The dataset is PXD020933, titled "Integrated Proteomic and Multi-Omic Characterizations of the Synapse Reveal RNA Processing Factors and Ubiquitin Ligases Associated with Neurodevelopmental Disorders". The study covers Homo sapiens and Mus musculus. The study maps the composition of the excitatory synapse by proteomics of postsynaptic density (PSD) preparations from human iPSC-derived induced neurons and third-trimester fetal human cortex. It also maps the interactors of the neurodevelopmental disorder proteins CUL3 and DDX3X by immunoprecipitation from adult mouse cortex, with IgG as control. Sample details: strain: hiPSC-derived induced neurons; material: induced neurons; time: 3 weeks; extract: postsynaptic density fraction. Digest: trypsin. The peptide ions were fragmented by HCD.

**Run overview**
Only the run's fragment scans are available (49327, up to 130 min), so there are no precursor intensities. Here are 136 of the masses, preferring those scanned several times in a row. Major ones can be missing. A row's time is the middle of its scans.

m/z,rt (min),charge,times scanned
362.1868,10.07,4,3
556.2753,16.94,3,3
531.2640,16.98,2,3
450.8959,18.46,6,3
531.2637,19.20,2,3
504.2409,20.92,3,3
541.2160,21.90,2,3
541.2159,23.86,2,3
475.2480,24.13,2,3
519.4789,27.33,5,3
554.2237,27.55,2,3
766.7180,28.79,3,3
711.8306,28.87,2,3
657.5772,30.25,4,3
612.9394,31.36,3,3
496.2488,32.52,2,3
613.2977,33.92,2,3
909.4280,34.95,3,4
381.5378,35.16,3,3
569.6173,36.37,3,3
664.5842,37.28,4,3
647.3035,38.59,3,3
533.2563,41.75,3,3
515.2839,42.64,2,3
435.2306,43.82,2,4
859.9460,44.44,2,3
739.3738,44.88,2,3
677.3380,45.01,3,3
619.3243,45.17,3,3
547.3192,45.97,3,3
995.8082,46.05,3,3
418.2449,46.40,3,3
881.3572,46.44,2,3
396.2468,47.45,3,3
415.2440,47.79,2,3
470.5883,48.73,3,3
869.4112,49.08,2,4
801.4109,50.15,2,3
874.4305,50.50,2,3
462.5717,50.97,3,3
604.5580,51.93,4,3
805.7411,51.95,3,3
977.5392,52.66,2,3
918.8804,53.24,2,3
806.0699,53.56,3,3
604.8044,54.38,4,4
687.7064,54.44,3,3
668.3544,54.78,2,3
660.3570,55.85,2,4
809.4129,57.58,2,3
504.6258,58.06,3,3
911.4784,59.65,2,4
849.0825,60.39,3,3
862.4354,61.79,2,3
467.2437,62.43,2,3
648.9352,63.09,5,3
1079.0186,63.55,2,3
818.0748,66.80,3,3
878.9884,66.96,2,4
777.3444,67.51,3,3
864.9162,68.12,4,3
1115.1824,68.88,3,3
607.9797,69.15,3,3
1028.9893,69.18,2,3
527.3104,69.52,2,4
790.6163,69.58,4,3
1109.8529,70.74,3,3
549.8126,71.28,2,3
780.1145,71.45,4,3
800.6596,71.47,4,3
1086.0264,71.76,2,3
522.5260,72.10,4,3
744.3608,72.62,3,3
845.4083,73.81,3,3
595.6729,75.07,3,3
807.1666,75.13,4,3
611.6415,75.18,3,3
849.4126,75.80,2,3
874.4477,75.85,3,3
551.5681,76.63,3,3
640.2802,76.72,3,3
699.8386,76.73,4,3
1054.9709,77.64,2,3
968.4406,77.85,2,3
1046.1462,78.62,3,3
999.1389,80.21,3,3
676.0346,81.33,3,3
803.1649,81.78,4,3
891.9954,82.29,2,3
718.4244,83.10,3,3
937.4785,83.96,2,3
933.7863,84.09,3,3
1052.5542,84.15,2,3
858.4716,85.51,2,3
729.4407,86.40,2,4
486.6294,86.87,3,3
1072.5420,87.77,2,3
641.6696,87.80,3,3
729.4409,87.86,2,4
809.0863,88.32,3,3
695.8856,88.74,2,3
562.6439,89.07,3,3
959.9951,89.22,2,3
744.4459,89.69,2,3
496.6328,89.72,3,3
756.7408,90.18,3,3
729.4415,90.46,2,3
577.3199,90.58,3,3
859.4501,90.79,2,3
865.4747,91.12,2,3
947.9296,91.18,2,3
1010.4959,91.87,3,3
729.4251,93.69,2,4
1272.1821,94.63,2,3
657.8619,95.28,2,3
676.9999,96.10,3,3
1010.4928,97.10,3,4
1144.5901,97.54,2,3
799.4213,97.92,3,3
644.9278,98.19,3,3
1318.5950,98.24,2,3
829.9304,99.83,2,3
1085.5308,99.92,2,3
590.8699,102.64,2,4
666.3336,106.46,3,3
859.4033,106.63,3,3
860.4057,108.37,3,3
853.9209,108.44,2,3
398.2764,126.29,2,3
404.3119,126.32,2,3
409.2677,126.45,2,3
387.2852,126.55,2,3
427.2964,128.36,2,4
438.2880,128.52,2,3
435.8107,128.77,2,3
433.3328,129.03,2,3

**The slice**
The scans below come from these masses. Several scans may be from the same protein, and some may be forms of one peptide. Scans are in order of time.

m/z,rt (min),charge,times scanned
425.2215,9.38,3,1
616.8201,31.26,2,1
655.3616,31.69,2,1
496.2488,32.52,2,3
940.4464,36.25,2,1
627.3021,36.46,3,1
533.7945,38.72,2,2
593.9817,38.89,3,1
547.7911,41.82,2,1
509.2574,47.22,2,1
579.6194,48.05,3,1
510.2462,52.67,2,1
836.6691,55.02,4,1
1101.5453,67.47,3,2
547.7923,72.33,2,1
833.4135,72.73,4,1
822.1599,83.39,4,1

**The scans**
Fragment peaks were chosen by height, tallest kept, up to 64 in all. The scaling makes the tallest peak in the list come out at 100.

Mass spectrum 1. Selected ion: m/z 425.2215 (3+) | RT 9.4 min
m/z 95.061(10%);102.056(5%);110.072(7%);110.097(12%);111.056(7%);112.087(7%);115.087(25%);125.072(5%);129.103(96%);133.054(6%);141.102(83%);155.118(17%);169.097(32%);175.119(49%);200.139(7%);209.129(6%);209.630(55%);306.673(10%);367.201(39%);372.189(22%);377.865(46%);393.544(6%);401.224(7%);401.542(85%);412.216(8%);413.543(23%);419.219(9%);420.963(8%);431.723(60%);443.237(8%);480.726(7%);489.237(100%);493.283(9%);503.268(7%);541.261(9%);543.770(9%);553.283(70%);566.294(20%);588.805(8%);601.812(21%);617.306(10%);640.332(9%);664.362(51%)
Ions assigned: y_1 at 175.119 | y_3 2+ at 209.630 | y_6 2+ at 367.201 | y_7 2+ at 431.723 | y_8 2+ at 489.237 | y_9 2+ at 553.283 | y_10 2+ at 588.805 | b_2 at 169.097 | b_4 at 412.216 | b_5 at 541.261 | b_6 at 640.332 | y_3-NH3 at 401.224 | y_5-NH3 at 617.306 | y_8-NH3 2+ at 480.726 | a_2 at 141.102 | parent-H2O 3+ at 419.219 | int AK at 200.139 | E immonium at 102.056 | R-NH3 immonium at 112.087
Proposed sequence: [Delta:H(2)C(2)]-AAKDEVSESRR 0.45
From: Neurofilament light polypeptide (NEFL, P07196), if the peptide is right

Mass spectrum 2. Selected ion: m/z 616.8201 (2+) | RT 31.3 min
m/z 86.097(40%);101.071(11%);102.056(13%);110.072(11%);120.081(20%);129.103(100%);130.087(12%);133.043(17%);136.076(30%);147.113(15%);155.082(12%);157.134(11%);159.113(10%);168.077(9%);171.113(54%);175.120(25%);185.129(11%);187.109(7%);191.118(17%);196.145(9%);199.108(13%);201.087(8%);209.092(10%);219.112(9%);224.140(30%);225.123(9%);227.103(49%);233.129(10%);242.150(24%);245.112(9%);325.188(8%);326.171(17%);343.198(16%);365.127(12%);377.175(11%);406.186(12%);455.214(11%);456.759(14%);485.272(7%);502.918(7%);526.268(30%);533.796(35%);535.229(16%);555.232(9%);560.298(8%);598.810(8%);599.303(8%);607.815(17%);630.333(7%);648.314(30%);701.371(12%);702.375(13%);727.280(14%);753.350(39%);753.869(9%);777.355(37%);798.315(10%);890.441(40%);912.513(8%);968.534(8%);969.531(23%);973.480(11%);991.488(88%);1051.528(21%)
Ions assigned: y_1 at 175.120 | y_3 at 406.186 | y_4 at 535.229 | y_5 at 648.314 | y_6 at 777.355 | y_7 at 890.441 | y_8 at 991.488 | y_9 2+ at 560.298 | b_2 at 242.150 | b_3 at 343.198 | y_8-H2O at 973.480 | b_2-H2O at 224.140 | b_2-NH3 at 225.123 | b_3-H2O at 325.188 | b_3-NH3 at 326.171 | parent-H2O 2+ at 607.815 | L/I immonium at 86.097 | E immonium at 102.056 | C(cam) immonium at 133.043
Proposed sequence: [Acetyl]-AKTLEIEAC[Carbamidomethyl]R 0.85
From: Neurofilament light polypeptide (NEFL, P07196)

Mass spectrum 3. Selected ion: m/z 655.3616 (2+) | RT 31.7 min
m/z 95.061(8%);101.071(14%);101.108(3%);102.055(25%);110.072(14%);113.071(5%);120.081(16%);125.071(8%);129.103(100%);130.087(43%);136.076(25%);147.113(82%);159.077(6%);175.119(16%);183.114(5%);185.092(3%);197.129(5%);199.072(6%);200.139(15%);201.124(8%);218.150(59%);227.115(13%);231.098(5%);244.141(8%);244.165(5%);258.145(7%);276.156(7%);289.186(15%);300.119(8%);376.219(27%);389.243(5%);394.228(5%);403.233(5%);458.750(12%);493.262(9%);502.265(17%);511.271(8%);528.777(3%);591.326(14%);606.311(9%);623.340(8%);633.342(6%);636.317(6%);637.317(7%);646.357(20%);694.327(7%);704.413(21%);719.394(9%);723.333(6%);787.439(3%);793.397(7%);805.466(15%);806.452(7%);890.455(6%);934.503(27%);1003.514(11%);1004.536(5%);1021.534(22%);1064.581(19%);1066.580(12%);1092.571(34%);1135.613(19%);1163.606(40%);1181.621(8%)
Ions assigned: y_1 at 147.113 | y_2 at 218.150 | y_3 at 289.186 | y_4 at 376.219 | y_6 at 606.311 | y_7 at 719.394 | y_10 at 1066.580 | b_2 at 244.141 | b_5 at 591.326 | b_6 at 704.413 | b_7 at 805.466 | b_7 2+ at 403.233 | b_8 at 934.503 | b_9 at 1021.534 | b_9 2+ at 511.271 | b_10 at 1092.571 | b_11 at 1163.606 | y_1-H2O at 129.103 | y_1-NH3 at 130.087 | y_2-H2O at 200.139 | y_2-NH3 at 201.124 | b_2-NH3 at 227.115 | b_7-H2O 2+ at 394.228 | b_8-H2O 2+ at 458.750 | b_9-H2O at 1003.514 | b_9-H2O 2+ at 502.265 | a_10 at 1064.581 | a_11 at 1135.613 | parent-H2O 2+ at 646.357 | int SA at 159.077 | int TE at 231.098 | K immonium at 101.108 | E immonium at 102.055 | F immonium at 120.081
Proposed sequence: SRFTVLTESAAK 0.99
From: Neurofilament light polypeptide (NEFL, P07196)

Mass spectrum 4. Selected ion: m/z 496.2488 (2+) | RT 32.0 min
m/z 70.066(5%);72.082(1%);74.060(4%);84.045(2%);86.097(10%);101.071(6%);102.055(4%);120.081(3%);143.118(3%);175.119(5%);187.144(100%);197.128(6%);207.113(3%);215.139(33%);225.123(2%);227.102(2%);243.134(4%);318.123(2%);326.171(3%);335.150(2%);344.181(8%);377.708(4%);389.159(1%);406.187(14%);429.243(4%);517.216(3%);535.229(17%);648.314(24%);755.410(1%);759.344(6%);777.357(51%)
Compared with scan 2, this peptide measures about 241.14 Da lighter. Shared peaks include scan 2's y_1, y_3, y_4, y_5 and y_6.
Ions assigned: y_1 at 175.119 | y_2 at 335.150 | y_3 at 406.187 | y_4 at 535.229 | y_5 at 648.314 | y_6 at 777.357 | b_2 at 215.139 | b_3 at 344.181 | y_2-NH3 at 318.123 | y_3-NH3 at 389.159 | y_4-H2O at 517.216 | y_6-H2O at 759.344 | b_2-H2O at 197.128 | b_3-H2O at 326.171 | a_1 at 74.060 | a_2 at 187.144 | int LE-H2O at 225.123 | int LE at 243.134 | E-H2O immonium at 84.045 | L/I immonium at 86.097 | E immonium at 102.055
Proposed sequence: TLEIEAC[Carbamidomethyl]R 0.99
From: Neurofilament light polypeptide (NEFL, P07196)

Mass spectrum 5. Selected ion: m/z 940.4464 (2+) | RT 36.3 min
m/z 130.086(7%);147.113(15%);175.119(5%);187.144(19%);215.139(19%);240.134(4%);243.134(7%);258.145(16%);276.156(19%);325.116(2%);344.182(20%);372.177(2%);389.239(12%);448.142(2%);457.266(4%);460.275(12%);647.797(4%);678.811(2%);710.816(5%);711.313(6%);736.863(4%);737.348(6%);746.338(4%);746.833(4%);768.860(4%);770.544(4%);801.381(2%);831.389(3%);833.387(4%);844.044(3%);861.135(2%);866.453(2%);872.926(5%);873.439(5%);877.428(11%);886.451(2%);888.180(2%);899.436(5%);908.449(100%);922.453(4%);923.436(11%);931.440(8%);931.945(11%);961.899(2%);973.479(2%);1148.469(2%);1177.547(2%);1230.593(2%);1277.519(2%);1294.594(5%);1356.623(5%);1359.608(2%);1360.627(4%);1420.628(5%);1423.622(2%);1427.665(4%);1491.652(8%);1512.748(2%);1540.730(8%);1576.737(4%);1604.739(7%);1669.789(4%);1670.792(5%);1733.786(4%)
Relative to scan 4, this peptide measures about 888.40 Da heavier. Recurring here: that scan's b_2 and b_3. Shifted by that mass: scan 4's y_3 to 1294.594 (y_11 here), y_4 to 1423.622 (y_12 here).
Ions assigned: y_1 at 147.113 | y_2 at 276.156 | y_3 at 389.239 | y_4 at 460.275 | y_11 at 1294.594 | y_11 2+ at 647.797 | y_12 at 1423.622 | y_13 2+ at 768.860 | y_14 2+ at 833.387 | b_2 at 215.139 | b_3 at 344.182 | b_4 at 457.266 | b_8 at 973.479 | b_10 at 1177.547 | b_12 at 1420.628 | b_12 2+ at 710.816 | b_13 at 1491.652 | b_13 2+ at 746.338 | b_14 at 1604.739 | b_15 at 1733.786 | y_1-NH3 at 130.086 | y_2-H2O at 258.145 | y_11-CH4SO at 1230.593 | y_13-CH4SO 2+ at 736.863 | y_14-CH4SO 2+ at 801.381 | b_12-CH4SO at 1356.623 | b_13-CH4SO at 1427.665 | b_15-CH4SO at 1669.789 | a_2 at 187.144 | a_14 at 1576.737 | parent-CH4SO 2+ at 908.449 | parent-H2O 2+ at 931.440 | parent-NH3 2+ at 931.945 | int LE at 243.134 | int EIE at 372.177 | b_12 2+ iso1 at 711.313 | b_13 2+ iso1 at 746.833 | b_15-CH4SO iso1 at 1670.792
Proposed sequence: TLEIEAC[Carbamidomethyl]RGM[Oxidation]NEALEK 0.99
From: Neurofilament light polypeptide (NEFL, P07196)

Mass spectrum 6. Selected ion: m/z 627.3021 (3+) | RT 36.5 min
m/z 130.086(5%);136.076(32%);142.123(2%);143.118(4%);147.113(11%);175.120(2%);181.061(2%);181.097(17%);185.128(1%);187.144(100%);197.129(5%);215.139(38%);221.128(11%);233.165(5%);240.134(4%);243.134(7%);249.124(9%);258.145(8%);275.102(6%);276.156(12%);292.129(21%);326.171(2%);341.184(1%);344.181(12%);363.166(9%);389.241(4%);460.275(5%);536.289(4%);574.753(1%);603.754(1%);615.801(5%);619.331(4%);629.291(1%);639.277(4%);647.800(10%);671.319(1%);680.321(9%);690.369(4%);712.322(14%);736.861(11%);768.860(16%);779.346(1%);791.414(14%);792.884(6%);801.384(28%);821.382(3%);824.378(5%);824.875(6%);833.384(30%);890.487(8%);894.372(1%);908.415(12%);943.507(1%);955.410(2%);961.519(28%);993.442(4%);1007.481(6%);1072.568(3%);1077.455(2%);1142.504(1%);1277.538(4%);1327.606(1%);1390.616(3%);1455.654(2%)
The same neutral mass as scan 5, at another charge and at about the same time. Recurring here: that scan's b_3, y_1, y_2, y_3, y_4, y_11 2+, y_13 2+ and y_14 2+.
Ions assigned: y_1 at 147.113 | y_2 at 276.156 | y_3 at 389.241 | y_4 at 460.275 | y_11 2+ at 647.800 | y_12 2+ at 712.322 | y_13 2+ at 768.860 | y_14 2+ at 833.384 | b_2 at 215.139 | b_3 at 344.181 | y_1-NH3 at 130.086 | y_2-H2O at 258.145 | y_11-CH4SO 2+ at 615.801 | y_11-NH3 2+ at 639.277 | y_12-CH4SO 2+ at 680.321 | y_13-CH4SO 2+ at 736.861 | y_14-CH4SO 2+ at 801.384 | y_14-H2O 2+ at 824.378 | y_14-NH3 2+ at 824.875 | b_2-H2O at 197.129 | b_3-H2O at 326.171 | a_2 at 187.144 | int AL at 185.128 | int LE at 243.134
Proposed sequence: TLEIEAC[Carbamidomethyl]RGM[Oxidation]NEALEK 0.99
From: Neurofilament light polypeptide (NEFL, P07196)

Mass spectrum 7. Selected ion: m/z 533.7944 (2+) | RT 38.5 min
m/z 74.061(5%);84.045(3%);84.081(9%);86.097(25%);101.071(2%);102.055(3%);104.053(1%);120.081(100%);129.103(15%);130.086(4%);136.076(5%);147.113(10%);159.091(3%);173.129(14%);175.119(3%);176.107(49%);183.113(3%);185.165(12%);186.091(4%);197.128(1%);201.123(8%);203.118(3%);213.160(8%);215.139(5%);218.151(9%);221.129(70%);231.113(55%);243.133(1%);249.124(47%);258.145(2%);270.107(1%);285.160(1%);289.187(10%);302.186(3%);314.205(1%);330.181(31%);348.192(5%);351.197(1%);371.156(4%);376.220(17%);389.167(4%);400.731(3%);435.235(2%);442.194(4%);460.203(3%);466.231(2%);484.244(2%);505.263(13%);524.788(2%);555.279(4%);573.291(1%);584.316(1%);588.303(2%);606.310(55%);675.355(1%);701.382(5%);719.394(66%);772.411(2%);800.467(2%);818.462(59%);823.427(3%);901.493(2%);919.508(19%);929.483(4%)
Compared with scan 3, the neutral mass is about 243.13 Da lighter. Shared peaks include that scan's y_1, y_2, y_3, y_4, y_6 and y_7. Shifted by that mass: that scan's b_5 to 348.192 (b_3 here).
Ions assigned: y_1 at 147.113 | y_2 at 218.151 | y_3 at 289.187 | y_4 at 376.220 | y_5 at 505.263 | y_6 at 606.310 | y_7 at 719.394 | y_8 at 818.462 | y_9 at 919.508 | b_2 at 249.124 | b_3 at 348.192 | y_1-H2O at 129.103 | y_1-NH3 at 130.086 | y_2-NH3 at 201.123 | y_6-H2O at 588.303 | y_7-H2O at 701.382 | y_7-H2O 2+ at 351.197 | y_8-H2O 2+ at 400.731 | y_9-H2O at 901.493 | b_2-H2O at 231.113 | b_3-H2O at 330.181 | a_2 at 221.129 | parent-H2O 2+ at 524.788 | int VL-CO at 185.165 | int LT-H2O at 197.128 | int VL at 213.160 | int LT at 215.139 | int TVL at 314.205 | int TESA at 389.167 | T immonium at 74.061 | E-H2O immonium at 84.045 | K-NH3 immonium at 84.081 | L/I immonium at 86.097 | E immonium at 102.055 | F immonium at 120.081
Proposed sequence: FTVLTESAAK 0.99
From: Neurofilament light polypeptide (NEFL, P07196)

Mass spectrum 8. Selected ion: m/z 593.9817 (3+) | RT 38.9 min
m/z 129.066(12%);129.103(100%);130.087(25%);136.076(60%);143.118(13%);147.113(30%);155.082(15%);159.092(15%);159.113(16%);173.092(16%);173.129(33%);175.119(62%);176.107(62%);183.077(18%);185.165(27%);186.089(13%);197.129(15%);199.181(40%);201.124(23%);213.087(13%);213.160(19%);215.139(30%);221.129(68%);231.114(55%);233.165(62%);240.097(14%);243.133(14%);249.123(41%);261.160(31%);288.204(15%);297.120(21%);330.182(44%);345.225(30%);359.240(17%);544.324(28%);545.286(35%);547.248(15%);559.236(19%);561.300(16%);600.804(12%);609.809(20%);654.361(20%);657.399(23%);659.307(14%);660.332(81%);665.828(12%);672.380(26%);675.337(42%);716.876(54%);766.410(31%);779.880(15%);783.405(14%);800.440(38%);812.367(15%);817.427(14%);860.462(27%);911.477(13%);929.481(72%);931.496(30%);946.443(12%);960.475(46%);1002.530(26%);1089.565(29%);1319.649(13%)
Compared with scan 7, this peptide measures about 713.35 Da heavier. The peaks in common include that scan's b_2. Shifted by that mass: that scan's y_1 to 860.462 (y_7 here), y_2 to 931.496 (y_8 here), y_3 to 1002.530 (y_9 here), y_4 to 1089.565 (y_10 here), y_6 to 1319.649 (y_12 here).
Ions assigned: y_1 at 175.119 | y_3 at 345.225 | y_5 at 561.300 | y_6 at 675.337 | y_7 at 860.462 | y_8 at 931.496 | y_9 at 1002.530 | y_10 at 1089.565 | y_10 2+ at 545.286 | y_11 2+ at 609.809 | y_12 at 1319.649 | y_12 2+ at 660.332 | y_13 2+ at 716.876 | y_14 2+ at 766.410 | b_2 at 249.123 | y_11-H2O 2+ at 600.804 | b_2-H2O at 231.114 | b_3-H2O at 330.182 | a_2 at 221.129
Proposed sequence: FTVLTESAAK[Carbamidomethyl]NTDAVR 0.90
From: Neurofilament light polypeptide (NEFL, P07196)

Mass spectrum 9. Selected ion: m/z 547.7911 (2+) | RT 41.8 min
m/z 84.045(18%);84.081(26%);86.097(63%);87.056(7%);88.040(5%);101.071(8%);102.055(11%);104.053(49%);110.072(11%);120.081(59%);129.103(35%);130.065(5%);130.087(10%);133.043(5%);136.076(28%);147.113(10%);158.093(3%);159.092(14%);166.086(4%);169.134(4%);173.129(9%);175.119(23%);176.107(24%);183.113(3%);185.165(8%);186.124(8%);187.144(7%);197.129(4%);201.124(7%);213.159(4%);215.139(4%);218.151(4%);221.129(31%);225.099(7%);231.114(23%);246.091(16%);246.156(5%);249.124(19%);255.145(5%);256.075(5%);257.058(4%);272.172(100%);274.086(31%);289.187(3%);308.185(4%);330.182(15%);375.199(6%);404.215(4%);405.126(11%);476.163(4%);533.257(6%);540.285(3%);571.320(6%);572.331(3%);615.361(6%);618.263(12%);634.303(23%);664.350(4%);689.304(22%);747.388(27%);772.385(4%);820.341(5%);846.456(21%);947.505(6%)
Compared with scan 7, this peptide measures about 27.99 Da heavier. The peaks in common include that scan's b_2, y_1, y_2 and y_3. Shifted by that mass: scan 7's y_4 to 404.215, y_5 to 533.257, y_6 to 634.303, y_7 to 747.388, y_8 to 846.456.
Ions assigned: y_1 at 147.113 | y_2 at 218.151 | y_3 at 289.187 | y_4 at 404.215 | y_5 at 533.257 | y_6 at 634.303 | y_7 at 747.388 | y_8 at 846.456 | y_9 at 947.505 | b_2 at 249.124 | y_1-H2O at 129.103 | y_1-NH3 at 130.087 | y_2-NH3 at 201.124 | b_2-H2O at 231.114 | b_3-H2O at 330.182 | a_2 at 221.129 | E-H2O immonium at 84.045 | K-NH3 immonium at 84.081 | L/I immonium at 86.097 | E immonium at 102.055 | F immonium at 120.081
Proposed sequence: FTVLTES[Formyl]AAK 0.90
From: Neurofilament light polypeptide (NEFL, P07196)

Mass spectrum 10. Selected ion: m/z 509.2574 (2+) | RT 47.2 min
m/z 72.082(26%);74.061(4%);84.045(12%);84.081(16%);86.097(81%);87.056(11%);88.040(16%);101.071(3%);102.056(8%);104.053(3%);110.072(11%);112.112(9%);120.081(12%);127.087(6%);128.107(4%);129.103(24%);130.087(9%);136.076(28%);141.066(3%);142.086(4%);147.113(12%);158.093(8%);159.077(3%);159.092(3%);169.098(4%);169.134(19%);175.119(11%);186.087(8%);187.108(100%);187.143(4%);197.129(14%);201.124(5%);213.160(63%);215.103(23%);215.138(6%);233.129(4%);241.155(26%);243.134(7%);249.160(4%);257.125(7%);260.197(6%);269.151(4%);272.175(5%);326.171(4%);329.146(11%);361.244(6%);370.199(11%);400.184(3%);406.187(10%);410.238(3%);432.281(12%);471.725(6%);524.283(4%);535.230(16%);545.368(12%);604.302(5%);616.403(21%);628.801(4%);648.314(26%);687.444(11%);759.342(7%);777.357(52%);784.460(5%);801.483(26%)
Compared with scan 4, the neutral mass is about 26.02 Da heavier. The peaks in common include that scan's y_1, y_3, y_4, y_5 and y_6. Moved by the same mass: scan 4's b_2 to 241.155, b_3 to 370.199.
Ions assigned: y_1 at 175.119 | y_3 at 406.187 | y_4 at 535.230 | y_5 at 648.314 | y_6 at 777.357 | b_2 at 241.155 | b_3 at 370.199 | y_1-NH3 at 158.093 | y_6-H2O at 759.342 | a_2 at 213.160 | T immonium at 74.061 | E-H2O immonium at 84.045 | L/I immonium at 86.097 | E immonium at 102.056
Proposed sequence: [Delta:H(2)C(2)]-TLEIEAC[Carbamidomethyl]R 0.55
From: Neurofilament light polypeptide (NEFL, P07196), if the peptide is right

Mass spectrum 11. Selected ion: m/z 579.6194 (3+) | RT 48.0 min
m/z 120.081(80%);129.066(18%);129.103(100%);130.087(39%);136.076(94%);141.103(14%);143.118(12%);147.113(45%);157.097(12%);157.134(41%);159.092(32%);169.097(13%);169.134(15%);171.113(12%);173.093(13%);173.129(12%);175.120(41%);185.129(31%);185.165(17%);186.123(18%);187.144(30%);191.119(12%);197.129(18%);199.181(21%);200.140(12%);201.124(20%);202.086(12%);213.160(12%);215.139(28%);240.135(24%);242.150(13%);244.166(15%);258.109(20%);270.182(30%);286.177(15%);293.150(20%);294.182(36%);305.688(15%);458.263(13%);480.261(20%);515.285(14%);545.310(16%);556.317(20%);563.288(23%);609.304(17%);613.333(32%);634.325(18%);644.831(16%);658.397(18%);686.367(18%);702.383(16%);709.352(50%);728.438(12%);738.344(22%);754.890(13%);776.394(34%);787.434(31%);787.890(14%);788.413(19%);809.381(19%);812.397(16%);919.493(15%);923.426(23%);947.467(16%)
Ions assigned: y_1 at 147.113 | y_2 at 294.182 | y_3 at 480.261 | y_4 at 609.304 | y_5 at 738.344 | y_6 at 809.381 | y_7 at 923.426 | b_2 at 185.129 | b_6 at 686.367 | y_1-H2O at 129.103 | y_1-NH3 at 130.087 | a_2 at 157.134 | F immonium at 120.081 | W immonium at 159.092
Proposed sequence: LAAK[Carbamidomethyl]NMQNAEEWFK 0.60
From: Neurofilament light polypeptide (NEFL, P07196), if the peptide is right

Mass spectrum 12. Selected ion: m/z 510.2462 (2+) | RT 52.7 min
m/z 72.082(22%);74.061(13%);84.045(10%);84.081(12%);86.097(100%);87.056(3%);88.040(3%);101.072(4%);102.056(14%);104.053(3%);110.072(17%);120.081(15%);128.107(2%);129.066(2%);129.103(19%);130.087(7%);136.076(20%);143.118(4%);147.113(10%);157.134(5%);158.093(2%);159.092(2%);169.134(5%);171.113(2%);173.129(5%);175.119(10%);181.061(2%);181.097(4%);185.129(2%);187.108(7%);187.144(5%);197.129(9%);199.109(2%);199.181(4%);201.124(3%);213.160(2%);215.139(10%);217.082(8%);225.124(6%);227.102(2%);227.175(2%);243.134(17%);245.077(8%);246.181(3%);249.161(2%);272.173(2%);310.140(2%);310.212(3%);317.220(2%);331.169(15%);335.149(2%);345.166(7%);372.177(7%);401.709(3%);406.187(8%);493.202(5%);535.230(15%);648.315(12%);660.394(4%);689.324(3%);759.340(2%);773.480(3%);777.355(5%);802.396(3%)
Compared with scan 4, the neutral mass is about 27.99 Da heavier. Recurring here: scan 4's y_1, y_2, y_3, y_4, y_5 and y_6. Moved by the same mass: that scan's b_2 to 243.134, b_3 to 372.177.
Ions assigned: y_1 at 175.119 | y_2 at 335.149 | y_3 at 406.187 | y_4 at 535.230 | y_5 at 648.315 | y_6 at 777.355 | b_2 at 243.134 | b_3 at 372.177 | y_1-NH3 at 158.093 | y_6-H2O at 759.340 | b_2-H2O at 225.124 | a_1 at 102.056 | a_2 at 215.139 | T immonium at 74.061 | E-H2O immonium at 84.045 | L/I immonium at 86.097
Proposed sequence: [Formyl]-TLEIEAC[Carbamidomethyl]R 0.75; alternatively T[Formyl]LEIEAC[Carbamidomethyl]R 0.05
From: Neurofilament light polypeptide (NEFL, P07196), if the peptide is right

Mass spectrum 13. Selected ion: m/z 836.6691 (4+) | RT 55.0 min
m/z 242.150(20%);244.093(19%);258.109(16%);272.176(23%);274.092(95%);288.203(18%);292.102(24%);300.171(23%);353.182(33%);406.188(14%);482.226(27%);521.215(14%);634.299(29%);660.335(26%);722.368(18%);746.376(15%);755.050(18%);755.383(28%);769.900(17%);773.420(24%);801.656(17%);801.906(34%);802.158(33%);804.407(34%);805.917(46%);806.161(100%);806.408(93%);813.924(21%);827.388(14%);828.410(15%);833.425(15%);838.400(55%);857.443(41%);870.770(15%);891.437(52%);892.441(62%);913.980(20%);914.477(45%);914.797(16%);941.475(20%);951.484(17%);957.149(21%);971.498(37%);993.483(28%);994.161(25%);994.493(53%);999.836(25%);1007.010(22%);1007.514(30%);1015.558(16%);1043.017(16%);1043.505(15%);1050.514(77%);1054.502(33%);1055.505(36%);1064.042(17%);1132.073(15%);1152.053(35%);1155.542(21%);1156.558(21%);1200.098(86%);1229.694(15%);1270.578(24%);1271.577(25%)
Ions assigned: y_2 at 288.203 | y_5 at 660.335 | y_6 at 773.420 | y_8 at 1015.558 | y_10 at 1229.694 | b_2 at 242.150 | b_3-NH3 at 353.182 | b_4-NH3 at 482.226 | b_7-H2O at 838.400 | b_20-NH3 2+ at 1156.558
Proposed sequence: QLQELEDK[Carbamidomethyl]QNADISAMQDTINKLENELR 0.30
From: Neurofilament light polypeptide (NEFL, P07196), if the peptide is right

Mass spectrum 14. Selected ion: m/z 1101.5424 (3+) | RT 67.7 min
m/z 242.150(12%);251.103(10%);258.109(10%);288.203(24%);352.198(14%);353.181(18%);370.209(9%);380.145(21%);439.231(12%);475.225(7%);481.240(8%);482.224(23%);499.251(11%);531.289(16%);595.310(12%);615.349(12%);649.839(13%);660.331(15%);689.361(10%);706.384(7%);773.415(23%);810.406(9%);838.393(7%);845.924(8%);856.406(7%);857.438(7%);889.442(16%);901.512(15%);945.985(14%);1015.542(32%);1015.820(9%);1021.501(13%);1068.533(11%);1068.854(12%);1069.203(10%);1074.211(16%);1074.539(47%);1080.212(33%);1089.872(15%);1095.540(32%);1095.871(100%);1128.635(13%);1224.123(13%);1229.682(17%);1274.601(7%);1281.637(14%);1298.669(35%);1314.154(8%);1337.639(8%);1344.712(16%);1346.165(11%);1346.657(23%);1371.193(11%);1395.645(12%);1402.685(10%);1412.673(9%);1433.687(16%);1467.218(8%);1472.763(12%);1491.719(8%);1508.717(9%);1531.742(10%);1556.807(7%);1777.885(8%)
Ions assigned: y_2 at 288.203 | y_4 at 531.289 | y_5 at 660.331 | y_6 at 773.415 | y_7 at 901.512 | y_8 at 1015.542 | y_9 at 1128.635 | y_10 at 1229.682 | y_10 2+ at 615.349 | y_11 at 1344.712 | y_12 at 1472.763 | y_13 2+ at 810.406 | y_14 2+ at 845.924 | y_15 at 1777.885 | y_15 2+ at 889.442 | y_16 2+ at 945.985 | y_21 2+ at 1224.123 | y_22 2+ at 1281.637 | y_23 2+ at 1346.165 | y_24 2+ at 1402.685 | y_25 2+ at 1467.218 | b_2 at 242.150 | b_3 at 370.209 | b_4 at 499.251 | b_7 at 856.406 | b_12 at 1412.673 | y_15-CH4SO 2+ at 857.438 | y_23-CH4SO 2+ at 1314.154 | y_23-NH3 2+ at 1337.639 | b_3-H2O at 352.198 | b_3-NH3 at 353.181 | b_4-H2O at 481.240 | b_4-NH3 at 482.224 | b_5-NH3 at 595.310 | b_7-H2O at 838.393 | b_12-NH3 at 1395.645 | b_13-NH3 at 1508.717 | parent-CH4SO 3+ at 1080.212 | parent-H2O 3+ at 1095.540 | parent-NH3 3+ at 1095.871 | int QE at 258.109 | y_23 2+ iso1 at 1346.657
Proposed sequence: QLQELEDKQNADISAM[Oxidation]QDTINKLENELR 0.99
From: Neurofilament light polypeptide (NEFL, P07196)

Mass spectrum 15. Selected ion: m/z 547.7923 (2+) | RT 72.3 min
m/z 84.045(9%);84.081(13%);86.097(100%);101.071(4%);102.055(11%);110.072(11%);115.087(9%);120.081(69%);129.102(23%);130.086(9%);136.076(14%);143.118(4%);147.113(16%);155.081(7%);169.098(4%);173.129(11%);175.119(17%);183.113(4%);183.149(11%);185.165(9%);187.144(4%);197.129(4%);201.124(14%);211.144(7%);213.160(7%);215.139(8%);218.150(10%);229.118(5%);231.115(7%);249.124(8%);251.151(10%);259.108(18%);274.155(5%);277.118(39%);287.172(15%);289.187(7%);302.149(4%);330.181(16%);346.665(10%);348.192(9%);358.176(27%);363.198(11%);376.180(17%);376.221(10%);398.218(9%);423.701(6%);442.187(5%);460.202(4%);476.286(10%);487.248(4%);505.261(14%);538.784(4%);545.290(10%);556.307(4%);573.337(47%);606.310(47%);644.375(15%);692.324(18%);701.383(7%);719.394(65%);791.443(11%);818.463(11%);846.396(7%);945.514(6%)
The same precursor as scan 9, but 31 min later. A modification may sit on another residue here, which would move the fragments between the two sites. The peaks in common include that scan's y_1, y_2 and y_3.
Ions assigned: y_1 at 147.113 | y_2 at 218.150 | y_3 at 289.187 | y_4 at 376.221 | y_5 at 505.261 | y_6 at 606.310 | y_7 at 719.394 | y_8 at 818.463 | b_2 at 277.118 | y_1-H2O at 129.102 | y_1-NH3 at 130.086 | y_2-NH3 at 201.124 | y_5-H2O at 487.248 | y_7-H2O at 701.383 | b_2-H2O at 259.108 | b_3-H2O at 358.176 | a_2 at 249.124 | a_3 at 348.192 | parent-H2O 2+ at 538.784 | int VL-CO at 185.165 | int LT-CO at 187.144 | int LT-H2O at 197.129 | int VL at 213.160 | int LT at 215.139 | E-H2O immonium at 84.045 | K-NH3 immonium at 84.081 | L/I immonium at 86.097 | E immonium at 102.055 | F immonium at 120.081
Proposed sequence: [Formyl]-FTVLTESAAK 0.75; alternatively FT[Formyl]VLTESAAK 0.10
From: Neurofilament light polypeptide (NEFL, P07196)

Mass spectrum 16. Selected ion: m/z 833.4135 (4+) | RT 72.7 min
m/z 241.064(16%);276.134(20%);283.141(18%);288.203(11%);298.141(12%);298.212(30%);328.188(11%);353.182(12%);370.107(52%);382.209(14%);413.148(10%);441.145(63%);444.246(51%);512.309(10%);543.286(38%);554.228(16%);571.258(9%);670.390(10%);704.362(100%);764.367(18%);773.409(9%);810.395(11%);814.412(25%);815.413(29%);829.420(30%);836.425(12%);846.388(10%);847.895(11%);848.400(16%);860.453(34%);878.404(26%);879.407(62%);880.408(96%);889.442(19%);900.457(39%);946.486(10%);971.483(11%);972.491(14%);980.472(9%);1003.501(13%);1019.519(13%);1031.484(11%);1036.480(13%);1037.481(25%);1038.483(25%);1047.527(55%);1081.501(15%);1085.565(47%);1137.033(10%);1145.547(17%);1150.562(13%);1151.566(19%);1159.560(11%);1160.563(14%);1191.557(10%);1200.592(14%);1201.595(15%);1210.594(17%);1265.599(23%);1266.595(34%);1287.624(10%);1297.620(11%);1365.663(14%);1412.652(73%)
Ions assigned: -
Proposed sequence: not identified

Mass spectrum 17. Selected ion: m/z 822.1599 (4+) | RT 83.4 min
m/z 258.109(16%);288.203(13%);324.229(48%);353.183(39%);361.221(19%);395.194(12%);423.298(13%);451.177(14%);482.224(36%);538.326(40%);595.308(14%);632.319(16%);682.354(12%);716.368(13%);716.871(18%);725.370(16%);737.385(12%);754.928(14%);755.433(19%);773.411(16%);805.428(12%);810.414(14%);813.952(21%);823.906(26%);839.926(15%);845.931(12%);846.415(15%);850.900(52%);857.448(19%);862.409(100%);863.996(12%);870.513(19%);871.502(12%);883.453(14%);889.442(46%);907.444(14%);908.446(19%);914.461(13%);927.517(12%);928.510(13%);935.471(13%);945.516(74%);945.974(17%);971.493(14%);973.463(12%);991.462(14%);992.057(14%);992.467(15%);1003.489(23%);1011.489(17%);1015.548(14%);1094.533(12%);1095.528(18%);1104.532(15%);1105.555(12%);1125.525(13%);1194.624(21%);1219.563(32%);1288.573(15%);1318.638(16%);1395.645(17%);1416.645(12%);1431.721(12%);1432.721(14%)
Relative to scan 14, this peptide measures about 16.99 Da lighter. Recurring here: scan 14's y_2, y_6, y_8, y_13 2+, y_14 2+, y_15 2+ and y_16 2+.
Ions assigned: y_2 at 288.203 | y_6 at 773.411 | y_8 at 1015.548 | y_13 2+ at 810.414 | y_14 2+ at 845.931 | y_15 2+ at 889.442 | y_16 2+ at 945.974 | y_17 2+ at 1003.489 | y_24 3+ at 935.471 | b_3 at 353.183 | b_4 at 482.224 | b_5 at 595.308 | b_9 at 1095.528 | b_12 at 1395.645 | y_15-CH4SO 2+ at 857.448 | y_17-CH4SO 2+ at 971.493
Proposed sequence: [Gln->pyro-Glu]-QLQELEDKQNADISAM[Oxidation]QDTINKLENELR 0.90
From: Neurofilament light polypeptide (NEFL, P07196)

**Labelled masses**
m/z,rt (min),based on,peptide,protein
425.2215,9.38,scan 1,[Delta:H(2)C(2)]-AAKDEVSESRR (only a guess),"NEFL, if the peptide is right"
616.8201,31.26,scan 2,[Acetyl]-AKTLEIEAC[Carbamidomethyl]R,NEFL
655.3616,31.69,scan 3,SRFTVLTESAAK,NEFL
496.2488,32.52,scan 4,TLEIEAC[Carbamidomethyl]R,NEFL
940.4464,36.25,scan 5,TLEIEAC[Carbamidomethyl]RGM[Oxidation]NEALEK,NEFL
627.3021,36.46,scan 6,TLEIEAC[Carbamidomethyl]RGM[Oxidation]NEALEK,NEFL
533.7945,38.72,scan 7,FTVLTESAAK,NEFL
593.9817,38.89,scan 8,FTVLTESAAK[Carbamidomethyl]NTDAVR,NEFL
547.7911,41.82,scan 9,FTVLTES[Formyl]AAK,NEFL
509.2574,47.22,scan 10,[Delta:H(2)C(2)]-TLEIEAC[Carbamidomethyl]R (uncertain),"NEFL, if the peptide is right"
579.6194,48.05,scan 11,LAAK[Carbamidomethyl]NMQNAEEWFK (uncertain),"NEFL, if the peptide is right"
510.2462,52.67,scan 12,[Formyl]-TLEIEAC[Carbamidomethyl]R (uncertain),"NEFL, if the peptide is right"
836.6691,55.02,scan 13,QLQELEDK[Carbamidomethyl]QNADISAMQDTINKLENELR (only a guess),"NEFL, if the peptide is right"
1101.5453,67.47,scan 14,QLQELEDKQNADISAM[Oxidation]QDTINKLENELR,NEFL
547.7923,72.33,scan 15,[Formyl]-FTVLTESAAK (site uncertain),NEFL
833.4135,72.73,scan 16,unknown,-
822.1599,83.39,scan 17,[Gln->pyro-Glu]-QLQELEDKQNADISAM[Oxidation]QDTINKLENELR,NEFL

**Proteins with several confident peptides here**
- Scans 2, 3, 4, 5, 6, 7, 8, 9, 14, 15 and 17: 7 peptides of Neurofilament light polypeptide (NEFL, P07196). These scans cover residues 282-299 and 314-359 of its 543 residues. Scans 1, 10, 11, 12 and 13 may belong here too.